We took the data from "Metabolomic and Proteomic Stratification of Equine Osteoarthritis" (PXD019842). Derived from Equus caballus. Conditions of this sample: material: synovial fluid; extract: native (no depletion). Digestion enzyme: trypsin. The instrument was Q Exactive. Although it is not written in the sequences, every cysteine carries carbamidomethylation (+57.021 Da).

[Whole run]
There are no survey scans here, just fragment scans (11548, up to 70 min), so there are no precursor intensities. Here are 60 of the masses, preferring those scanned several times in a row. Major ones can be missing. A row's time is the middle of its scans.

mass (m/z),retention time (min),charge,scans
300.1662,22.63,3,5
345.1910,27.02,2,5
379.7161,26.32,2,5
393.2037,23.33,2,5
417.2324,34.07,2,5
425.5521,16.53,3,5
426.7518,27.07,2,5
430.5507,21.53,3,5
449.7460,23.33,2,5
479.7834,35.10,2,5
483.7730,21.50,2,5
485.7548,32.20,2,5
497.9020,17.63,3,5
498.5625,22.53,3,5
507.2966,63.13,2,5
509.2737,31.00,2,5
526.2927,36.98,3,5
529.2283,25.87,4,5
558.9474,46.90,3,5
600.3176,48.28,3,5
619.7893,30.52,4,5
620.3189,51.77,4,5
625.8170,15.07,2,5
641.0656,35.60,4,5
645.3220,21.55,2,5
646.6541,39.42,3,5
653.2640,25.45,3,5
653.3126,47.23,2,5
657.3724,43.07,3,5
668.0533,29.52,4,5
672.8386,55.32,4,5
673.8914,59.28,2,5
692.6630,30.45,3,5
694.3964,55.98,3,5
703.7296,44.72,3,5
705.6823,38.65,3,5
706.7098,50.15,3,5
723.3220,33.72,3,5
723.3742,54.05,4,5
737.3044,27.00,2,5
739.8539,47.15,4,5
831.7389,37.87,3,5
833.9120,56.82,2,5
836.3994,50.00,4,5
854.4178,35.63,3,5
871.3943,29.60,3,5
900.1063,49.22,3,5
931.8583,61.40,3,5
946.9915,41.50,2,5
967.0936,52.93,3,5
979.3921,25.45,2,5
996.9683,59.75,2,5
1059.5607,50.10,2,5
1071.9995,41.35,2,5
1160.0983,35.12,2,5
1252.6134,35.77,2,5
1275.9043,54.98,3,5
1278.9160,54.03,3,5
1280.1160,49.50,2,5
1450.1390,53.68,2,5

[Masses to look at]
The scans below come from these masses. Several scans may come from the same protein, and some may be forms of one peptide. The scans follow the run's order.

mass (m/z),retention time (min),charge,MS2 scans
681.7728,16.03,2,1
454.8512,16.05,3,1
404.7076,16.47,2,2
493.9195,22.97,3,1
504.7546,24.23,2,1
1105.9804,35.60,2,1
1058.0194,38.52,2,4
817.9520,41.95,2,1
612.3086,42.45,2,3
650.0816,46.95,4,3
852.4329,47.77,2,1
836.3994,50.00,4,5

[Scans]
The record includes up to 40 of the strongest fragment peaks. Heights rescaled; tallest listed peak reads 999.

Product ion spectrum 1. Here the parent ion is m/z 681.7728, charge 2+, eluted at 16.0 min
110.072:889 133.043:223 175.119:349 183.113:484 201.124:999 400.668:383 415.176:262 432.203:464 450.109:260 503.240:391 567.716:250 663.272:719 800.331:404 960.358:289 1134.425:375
Explained peaks: 175.119: y1 +R, 432.203: y3 +PC, 503.240: y4 +A, 663.272: y5 +C, 800.331: y6 +H, 400.668: y6^2, 960.358: y7 +C, 1134.425: y9 +SS, 567.716: y9^2, 415.176: y3-NH3, 201.124: a2, 110.072: imm. H, 133.043: imm. C(cam)
Suggested sequence: EVSSCHCAPCR [99%]
Source protein: Complement component C8 beta chain (C8B, A0A3Q2LBD1)

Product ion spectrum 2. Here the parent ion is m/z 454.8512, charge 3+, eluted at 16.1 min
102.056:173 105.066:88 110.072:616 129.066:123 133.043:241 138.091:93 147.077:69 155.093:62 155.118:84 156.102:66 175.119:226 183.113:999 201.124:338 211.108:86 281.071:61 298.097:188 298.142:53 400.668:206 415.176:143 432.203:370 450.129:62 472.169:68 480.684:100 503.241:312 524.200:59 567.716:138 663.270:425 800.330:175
Same neutral mass as scan 1, at another charge and at about the same time. The peaks in common include that scan's y1, y3, y4, y5, y6, y6^2 and y9^2.
Explained peaks: 175.119: y1 +R, 432.203: y3 +PC, 503.241: y4 +A, 663.270: y5 +C, 800.330: y6 +H, 400.668: y6^2, 480.684: y7^2 +C, 524.200: y8^2 +S, 567.716: y9^2 +S, 415.176: y3-NH3, 472.169: y7-NH3^2, 211.108: b2-H2O, 298.142: b3-H2O, 102.056: a1, 201.124: a2, 298.097: CH internal, 110.072: imm. H, 133.043: imm. C(cam)
Suggested sequence: EVSSCHCAPCR [99%]
Source protein: Complement component C8 beta chain (C8B, A0A3Q2LBD1)

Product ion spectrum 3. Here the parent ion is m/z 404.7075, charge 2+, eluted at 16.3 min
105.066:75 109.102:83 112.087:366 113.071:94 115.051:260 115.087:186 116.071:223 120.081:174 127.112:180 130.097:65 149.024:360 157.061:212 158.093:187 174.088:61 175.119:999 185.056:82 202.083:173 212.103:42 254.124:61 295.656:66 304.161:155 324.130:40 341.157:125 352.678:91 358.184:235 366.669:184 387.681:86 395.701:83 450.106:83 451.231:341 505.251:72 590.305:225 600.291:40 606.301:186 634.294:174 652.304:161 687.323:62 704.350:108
Explained peaks: 175.119: y1 +R, 304.161: y2 +E, 451.231: y3 +F, 115.051: b2 +GG, 202.083: b3 +S, 358.184: b4 +R, 505.251: b5 +F, 634.294: b6 +E, 158.093: y1-NH3, 590.305: y4-NH3, 295.656: y4-NH3^2, 341.157: b4-NH3, 174.088: a3, 606.301: a6, 395.701: precursor-H2O^2, 112.087: imm. R-NH3, 120.081: imm. F
Suggested sequence: GGSRFER [98%]
Source protein: Immunoglobulin like domain containing receptor 2 (ILDR2, A0A9L0RE73)

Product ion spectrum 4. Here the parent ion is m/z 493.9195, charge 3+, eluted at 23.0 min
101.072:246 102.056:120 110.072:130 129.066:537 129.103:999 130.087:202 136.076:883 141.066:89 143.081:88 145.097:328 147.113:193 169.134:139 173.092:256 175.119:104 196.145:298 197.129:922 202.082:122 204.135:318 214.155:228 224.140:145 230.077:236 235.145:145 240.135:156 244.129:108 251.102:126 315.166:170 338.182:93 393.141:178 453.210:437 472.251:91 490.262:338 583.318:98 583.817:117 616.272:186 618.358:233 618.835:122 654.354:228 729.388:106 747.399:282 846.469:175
Explained peaks: 147.113: y1 +K, 204.135: y2 +G, 490.262: y5 +GTQ, 618.358: y6 +K, 747.399: y7 +E, 846.469: y8 +V, 129.103: y1-H2O, 130.087: y1-NH3, 315.166: y3-NH3, 472.251: y5-H2O, 729.388: y7-H2O, 224.140: b2-H2O, 338.182: b3-H2O, 453.210: b4-H2O, 616.272: b5-H2O, 101.072: a1, 214.155: a2, 202.082: ND-CO internal, 230.077: ND internal, 393.141: NDY internal, 102.056: imm. E, 136.076: imm. Y
Suggested sequence: QINDYVEKGTQGK [99%]
Source protein: Serpin family A member 1 (SERPINA1, A0A5F5PRE7)

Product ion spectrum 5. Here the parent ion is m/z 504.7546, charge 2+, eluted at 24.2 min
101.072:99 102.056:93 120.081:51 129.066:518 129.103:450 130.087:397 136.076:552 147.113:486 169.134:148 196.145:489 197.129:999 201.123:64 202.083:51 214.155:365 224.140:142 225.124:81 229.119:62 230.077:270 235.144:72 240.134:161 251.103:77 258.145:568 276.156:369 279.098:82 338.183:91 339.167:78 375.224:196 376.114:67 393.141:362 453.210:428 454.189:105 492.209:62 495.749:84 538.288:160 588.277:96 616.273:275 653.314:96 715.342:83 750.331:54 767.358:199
Relative to scan 4, the neutral mass is about 471.24 Da lighter. The peaks in common include scan 4's y1. Shifted by that mass: that scan's y7 to 276.156 (y2 here), y8 to 375.224 (y3 here).
Explained peaks: 147.113: y1 +K, 276.156: y2 +E, 375.224: y3 +V, 538.288: y4 +Y, 653.314: y5 +D, 767.358: y6 +N, 129.103: y1-H2O, 130.087: y1-NH3, 258.145: y2-H2O, 750.331: y6-NH3, 224.140: b2-H2O, 225.124: b2-NH3, 338.183: b3-H2O, 339.167: b3-NH3, 453.210: b4-H2O, 454.189: b4-NH3, 616.273: b5-H2O, 715.342: b6-H2O, 101.072: a1, 214.155: a2, 495.749: precursor-H2O^2, 201.123: VE-CO internal, 202.083: ND-CO internal, 229.119: VE internal, 230.077: ND internal, 251.103: DY-CO internal, 279.098: DY internal, 393.141: NDY internal, 492.209: NDYV internal, 102.056: imm. E, 136.076: imm. Y
Suggested sequence: QINDYVEK [99%]
Source protein: Serpin family A member 1 (SERPINA1, A0A5F5PRE7)

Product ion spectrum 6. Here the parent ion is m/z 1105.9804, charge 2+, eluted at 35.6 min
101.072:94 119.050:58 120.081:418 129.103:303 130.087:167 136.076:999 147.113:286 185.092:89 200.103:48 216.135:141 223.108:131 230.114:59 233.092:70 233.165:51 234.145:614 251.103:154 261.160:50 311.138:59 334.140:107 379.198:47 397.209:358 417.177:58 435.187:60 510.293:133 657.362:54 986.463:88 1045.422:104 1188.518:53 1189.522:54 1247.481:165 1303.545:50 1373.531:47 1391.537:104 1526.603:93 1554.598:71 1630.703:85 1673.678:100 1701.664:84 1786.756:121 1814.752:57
Explained peaks: 147.113: y1 +K, 234.145: y2 +S, 397.209: y3 +Y, 510.293: y4 +L, 657.362: y5 +F, 1188.518: y10, 1303.545: y11 +D, 1630.703: y14 +AQQ, 251.103: b2 +YS, 1247.481: b11, 1391.537: b13 +GS, 1554.598: b14 +Y, 1701.664: b15 +F, 1814.752: b16 +L, 129.103: y1-H2O, 130.087: y1-NH3, 216.135: y2-H2O, 379.198: y3-H2O, 233.092: b2-H2O, 334.140: b3-H2O, 435.187: b4-H2O, 1373.531: b13-H2O, 223.108: a2, 1526.603: a14, 1673.678: a15, 1786.756: a16, 200.103: QA internal, 230.114: TQ internal, 233.165: FL-CO internal, 261.160: FL internal, 311.138: YF internal, 101.072: imm. Q, 120.081: imm. F, 136.076: imm. Y, 1189.522: y10 isotope
Suggested sequence: YSTTQAQQDSDGSYFLYSK with a sodium ion in place of a proton (+21.982 Da); the site is not settled [90%]
Source protein: Immunoglobulin heavy constant mu (IGHM, A0A3Q2I9S7)

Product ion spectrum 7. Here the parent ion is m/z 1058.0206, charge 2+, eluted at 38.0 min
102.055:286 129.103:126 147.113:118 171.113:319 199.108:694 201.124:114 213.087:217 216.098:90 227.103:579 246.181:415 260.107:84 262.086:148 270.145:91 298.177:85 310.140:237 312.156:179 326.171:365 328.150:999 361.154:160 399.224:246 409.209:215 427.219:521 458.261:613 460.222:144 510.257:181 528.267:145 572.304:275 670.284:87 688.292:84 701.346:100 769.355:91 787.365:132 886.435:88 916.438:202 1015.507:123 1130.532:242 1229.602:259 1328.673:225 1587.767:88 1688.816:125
Explained peaks: 147.113: y1 +K, 246.181: y2 +V, 458.261: y4 +PD, 572.304: y5 +N, 701.346: y6 +E, 916.438: y8 +SQ, 1015.507: y9 +V, 1130.532: y10 +D, 1229.602: y11 +V, 1328.673: y12 +V, 1587.767: y14 +CV, 1688.816: y15 +T, 199.108: b2 +TP, 328.150: b3 +E, 427.219: b4 +V, 528.267: b5 +T, 688.292: b6 +C, 787.365: b7 +V, 886.435: b8 +V, 129.103: y1-H2O, 310.140: b3-H2O, 409.209: b4-H2O, 510.257: b5-H2O, 670.284: b6-H2O, 769.355: b7-H2O, 171.113: a2, 399.224: a4, 201.124: VT internal, 213.087: PD internal, 216.098: SQ internal, 227.103: PE internal, 260.107: CV internal, 262.086: TC internal, 312.156: PDV internal, 326.171: PEV internal, 361.154: VTC internal, 460.222: VTCV internal, 102.055: imm. E
Suggested sequence: TPEVTCVVVDVSQENPDVK [99%]
Source protein: Immunoglobulin heavy constant mu (IGHM, A0A3Q2I9S7)

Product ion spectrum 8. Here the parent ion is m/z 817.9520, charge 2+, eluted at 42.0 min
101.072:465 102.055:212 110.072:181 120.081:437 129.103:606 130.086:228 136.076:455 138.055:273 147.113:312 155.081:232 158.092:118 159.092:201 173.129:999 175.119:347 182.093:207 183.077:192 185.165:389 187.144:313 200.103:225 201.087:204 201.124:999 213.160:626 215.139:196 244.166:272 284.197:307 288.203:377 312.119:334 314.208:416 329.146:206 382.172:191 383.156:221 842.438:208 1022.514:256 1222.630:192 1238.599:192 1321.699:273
Explained peaks: 147.113: y1 +K, 1022.514: y9, 1222.630: y11 +SI, 1321.699: y12 +V, 201.124: b2 +TV, 314.208: b3 +I, 129.103: y1-H2O, 130.086: y1-NH3, 173.129: a2, 101.072: imm. Q
Suggested sequence: TVIVSIETPDGIQIK plus a sodium ion in place of a proton (+21.982 Da), site not determined [40%]
Source protein: Complement C3 (C3, A0A9L0RG95), if the peptide is right

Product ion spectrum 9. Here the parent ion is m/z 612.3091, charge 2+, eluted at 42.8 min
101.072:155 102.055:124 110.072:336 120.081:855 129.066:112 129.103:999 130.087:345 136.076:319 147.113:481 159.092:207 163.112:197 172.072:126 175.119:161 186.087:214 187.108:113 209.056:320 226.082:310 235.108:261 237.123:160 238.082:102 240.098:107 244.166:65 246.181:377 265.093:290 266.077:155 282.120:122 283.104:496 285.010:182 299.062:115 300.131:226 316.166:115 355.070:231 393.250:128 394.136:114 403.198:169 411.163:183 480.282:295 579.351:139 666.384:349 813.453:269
Explained peaks: 147.113: y1 +K, 246.181: y2 +V, 393.250: y3 +F, 480.282: y4 +S, 579.351: y5 +V, 666.384: y6 +S, 813.453: y7 +F, 226.082: b2 +[-17.0265]-QN, 283.104: b3 +G, 411.163: b4 +Q, 129.103: y1-H2O, 130.087: y1-NH3, 209.056: b2-NH3, 265.093: b3-H2O, 266.077: b3-NH3, 394.136: b4-NH3, 172.072: NG internal, 186.087: GQ internal, 187.108: SV internal, 235.108: FS internal, 300.131: NGQ internal, 101.072: imm. Q, 120.081: imm. F
Suggested sequence: [-17.0265]-QNGQFSVSFVK [99%]
Source protein: Alpha-2-HS-glycoprotein (AHSG, A0A5F5Q0V8)

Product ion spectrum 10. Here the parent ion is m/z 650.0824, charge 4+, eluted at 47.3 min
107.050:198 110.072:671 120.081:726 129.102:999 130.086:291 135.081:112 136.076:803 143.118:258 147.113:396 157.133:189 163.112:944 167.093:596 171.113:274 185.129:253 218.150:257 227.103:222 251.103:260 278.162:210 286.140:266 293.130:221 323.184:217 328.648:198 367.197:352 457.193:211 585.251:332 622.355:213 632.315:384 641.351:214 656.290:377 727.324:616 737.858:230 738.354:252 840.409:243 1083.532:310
Explained peaks: 147.113: y1 +K, 367.197: y3 +GY, 632.315: y5 +HQ, 1083.532: y9, 737.858: y12^2 +DYI, 227.103: b2 +PE, 457.193: b4 +TE, 585.251: b5 +Q, 656.290: b6 +A, 727.324: b7 +A, 840.409: b8 +L, 129.102: y1-H2O, 130.086: y1-NH3, 143.118: AV-CO internal, 157.133: AL-CO internal, 171.113: AV internal, 185.129: AL internal, 286.140: AVD internal, 110.072: imm. H, 136.076: imm. Y, 738.354: y12^2 isotope
Suggested sequence: PETEQAALLAVDYINSHIHQGYK [99%]
Source protein: Alpha-2-HS-glycoprotein (AHSG, A0A5F5Q0V8)

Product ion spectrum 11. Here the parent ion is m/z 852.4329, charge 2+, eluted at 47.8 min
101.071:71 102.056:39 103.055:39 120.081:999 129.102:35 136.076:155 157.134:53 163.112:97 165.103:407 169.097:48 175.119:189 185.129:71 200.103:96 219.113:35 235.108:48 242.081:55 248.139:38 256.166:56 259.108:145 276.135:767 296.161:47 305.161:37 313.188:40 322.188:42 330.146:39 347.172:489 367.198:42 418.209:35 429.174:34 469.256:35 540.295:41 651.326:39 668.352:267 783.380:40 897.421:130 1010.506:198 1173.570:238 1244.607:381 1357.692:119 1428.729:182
Explained peaks: 175.119: y1 +R, 322.188: y2 +F, 469.256: y3 +F, 540.295: y4 +A, 668.352: y5 +Q, 783.380: y6 +D, 897.421: y7 +N, 1010.506: y8 +L, 1173.570: y9 +Y, 1244.607: y10 +A, 1357.692: y11 +I, 1428.729: y12 +A, 276.135: b2 +FQ, 347.172: b3 +A, 305.161: y2-NH3, 651.326: y5-NH3, 259.108: b2-NH3, 330.146: b3-NH3, 248.139: a2, 157.134: AI-CO internal, 185.129: AI internal, 200.103: QA internal, 219.113: AF internal, 235.108: AY internal, 256.166: AIA internal, 313.188: QAI internal, 429.174: NDQA internal, 101.071: imm. Q, 120.081: imm. F, 136.076: imm. Y
Suggested sequence: FQAIAYLNDQAFFR [99%]
Source protein: Zinc-alpha-2-glycoprotein (AZGP1, A0A3Q2I8Y6)

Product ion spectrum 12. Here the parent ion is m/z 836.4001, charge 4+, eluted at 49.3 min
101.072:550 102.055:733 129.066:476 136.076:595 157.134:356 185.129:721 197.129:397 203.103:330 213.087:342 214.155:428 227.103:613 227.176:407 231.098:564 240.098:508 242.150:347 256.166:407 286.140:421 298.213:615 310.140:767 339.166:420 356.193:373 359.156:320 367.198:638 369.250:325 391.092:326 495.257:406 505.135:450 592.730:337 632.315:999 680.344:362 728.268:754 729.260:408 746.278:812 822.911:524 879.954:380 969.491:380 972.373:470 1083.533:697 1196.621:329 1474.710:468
Relative to scan 10, the neutral mass is about 745.27 Da heavier. The peaks in common include that scan's y3, y5 and y9. Moved by the same mass: scan 10's b2 to 972.373 (b8 here).
Explained peaks: 367.198: y3 +GYK, 495.257: y4 +Q, 632.315: y5 +H, 969.491: y8 +SHI, 1083.533: y9 +N, 1196.621: y10 +I, 680.344: y11^2 +Y, 1474.710: y12 +D, 822.911: y14^2 +AV, 242.150: b2 +QL, 356.193: b3 +N, 746.278: b6 +CDD, 972.373: b8 +PE, 339.166: b3-NH3, 728.268: b6-H2O, 101.072: a1, 214.155: a2, 157.134: AL-CO internal, 185.129: AL internal, 203.103: ET-CO internal, 213.087: DP internal, 227.103: PE internal, 227.176: LL internal, 231.098: ET internal, 256.166: AAL internal, 286.140: AVD internal, 298.213: ALL internal, 359.156: TEQ internal, 369.250: AALL internal, 391.092: CDD internal, 505.135: NCDD internal, 102.055: imm. E, 136.076: imm. Y
Suggested sequence: QLNCDDPETEQAALLAVDYINSHIHQGYK [90%]
Source protein: Alpha-2-HS-glycoprotein (AHSG, A0A5F5Q0V8)

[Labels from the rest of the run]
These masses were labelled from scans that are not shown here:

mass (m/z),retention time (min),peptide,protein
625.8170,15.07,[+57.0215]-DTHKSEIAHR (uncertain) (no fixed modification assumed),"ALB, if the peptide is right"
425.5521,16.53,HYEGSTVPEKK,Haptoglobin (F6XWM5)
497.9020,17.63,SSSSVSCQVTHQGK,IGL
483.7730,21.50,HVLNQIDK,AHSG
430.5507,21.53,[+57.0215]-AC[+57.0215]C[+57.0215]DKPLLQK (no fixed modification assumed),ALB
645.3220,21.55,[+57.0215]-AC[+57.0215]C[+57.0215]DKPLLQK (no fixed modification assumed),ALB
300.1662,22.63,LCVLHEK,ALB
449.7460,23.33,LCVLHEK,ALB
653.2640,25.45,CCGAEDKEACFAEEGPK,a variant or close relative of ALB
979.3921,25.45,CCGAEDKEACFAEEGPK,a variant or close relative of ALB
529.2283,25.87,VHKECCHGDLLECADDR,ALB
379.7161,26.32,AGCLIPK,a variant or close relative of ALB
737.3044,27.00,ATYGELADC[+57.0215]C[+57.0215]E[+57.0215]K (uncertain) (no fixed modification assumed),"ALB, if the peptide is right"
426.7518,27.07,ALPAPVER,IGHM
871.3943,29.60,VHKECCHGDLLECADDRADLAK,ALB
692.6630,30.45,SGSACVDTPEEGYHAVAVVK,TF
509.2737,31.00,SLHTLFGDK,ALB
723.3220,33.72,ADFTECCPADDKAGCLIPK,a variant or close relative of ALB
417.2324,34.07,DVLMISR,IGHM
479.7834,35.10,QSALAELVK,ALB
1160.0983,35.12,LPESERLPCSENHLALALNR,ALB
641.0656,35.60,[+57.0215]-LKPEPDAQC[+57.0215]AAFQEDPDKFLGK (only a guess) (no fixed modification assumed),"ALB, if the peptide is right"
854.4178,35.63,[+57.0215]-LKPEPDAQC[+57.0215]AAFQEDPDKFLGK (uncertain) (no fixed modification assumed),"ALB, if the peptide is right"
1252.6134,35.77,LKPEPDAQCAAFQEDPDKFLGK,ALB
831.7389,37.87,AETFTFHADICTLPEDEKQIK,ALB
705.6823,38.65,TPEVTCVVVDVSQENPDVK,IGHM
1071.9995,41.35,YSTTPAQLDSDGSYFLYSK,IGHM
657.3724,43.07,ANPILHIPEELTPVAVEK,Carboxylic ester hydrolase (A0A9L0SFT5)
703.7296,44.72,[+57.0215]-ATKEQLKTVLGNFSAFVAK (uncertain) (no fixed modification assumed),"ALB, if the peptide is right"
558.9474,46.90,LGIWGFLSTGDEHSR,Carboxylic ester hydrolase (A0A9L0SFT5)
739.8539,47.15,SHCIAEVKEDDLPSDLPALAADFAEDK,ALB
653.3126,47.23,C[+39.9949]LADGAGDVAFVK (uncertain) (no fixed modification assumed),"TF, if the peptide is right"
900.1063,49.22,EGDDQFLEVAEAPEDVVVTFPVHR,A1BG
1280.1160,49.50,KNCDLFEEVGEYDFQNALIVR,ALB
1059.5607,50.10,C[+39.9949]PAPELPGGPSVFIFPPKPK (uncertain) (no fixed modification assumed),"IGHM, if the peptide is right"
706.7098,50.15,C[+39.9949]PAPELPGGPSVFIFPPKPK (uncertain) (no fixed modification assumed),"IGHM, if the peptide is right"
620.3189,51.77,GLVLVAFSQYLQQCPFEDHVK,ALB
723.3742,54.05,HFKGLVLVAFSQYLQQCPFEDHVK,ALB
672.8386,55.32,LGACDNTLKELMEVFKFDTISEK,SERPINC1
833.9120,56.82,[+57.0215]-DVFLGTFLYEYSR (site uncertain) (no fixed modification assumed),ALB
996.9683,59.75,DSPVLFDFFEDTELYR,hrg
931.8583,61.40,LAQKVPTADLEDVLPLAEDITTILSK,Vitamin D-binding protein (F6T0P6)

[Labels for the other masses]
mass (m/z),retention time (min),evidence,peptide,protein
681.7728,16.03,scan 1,EVSSCHCAPCR,C8B
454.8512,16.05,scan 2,EVSSCHCAPCR,C8B
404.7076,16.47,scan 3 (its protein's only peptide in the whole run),GGSRFER,ILDR2 (rests on one peptide)
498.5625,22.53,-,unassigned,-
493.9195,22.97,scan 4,QINDYVEKGTQGK,SERPINA1
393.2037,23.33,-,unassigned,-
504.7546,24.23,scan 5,QINDYVEK,SERPINA1
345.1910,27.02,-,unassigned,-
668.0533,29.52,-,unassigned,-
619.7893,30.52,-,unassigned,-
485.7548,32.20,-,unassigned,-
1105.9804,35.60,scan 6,YSTTQAQQDSDGSYFLYSK with a sodium ion in place of a proton (+21.982 Da) (unlocalised),IGHM
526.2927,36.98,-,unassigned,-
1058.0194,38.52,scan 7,TPEVTCVVVDVSQENPDVK,IGHM
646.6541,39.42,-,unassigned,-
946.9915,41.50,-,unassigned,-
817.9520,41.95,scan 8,"TVIVSIETPDGIQIK, carrying a sodium ion in place of a proton (+21.982 Da) at an undetermined site (only a guess)","Complement C3 (A0A9L0RG95), if the peptide is right"
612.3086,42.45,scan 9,[-17.0265]-QNGQFSVSFVK,AHSG
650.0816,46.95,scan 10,PETEQAALLAVDYINSHIHQGYK,AHSG
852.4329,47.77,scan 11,FQAIAYLNDQAFFR,AZGP1
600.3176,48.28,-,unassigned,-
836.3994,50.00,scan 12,QLNCDDPETEQAALLAVDYINSHIHQGYK,AHSG
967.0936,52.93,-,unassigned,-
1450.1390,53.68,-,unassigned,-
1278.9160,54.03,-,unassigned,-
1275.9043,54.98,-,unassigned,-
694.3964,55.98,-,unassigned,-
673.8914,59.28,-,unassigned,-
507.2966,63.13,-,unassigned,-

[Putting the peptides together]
- Scans 4 and 5: 2 peptides of Serpin family A member 1 (SERPINA1, A0A5F5PRE7). These scans cover residues 183-195 of its 462 residues.
- Scans 6 and 7: 2 peptides of Immunoglobulin heavy constant mu (IGHM, A0A3Q2I9S7). These scans cover residues 172-190 and 309-327 of its 453 residues.
- Scans 9, 10 and 12: 3 peptides of Alpha-2-HS-glycoprotein (AHSG, A0A5F5Q0V8). These scans cover residues 29-57 and 120-130 of its 363 residues.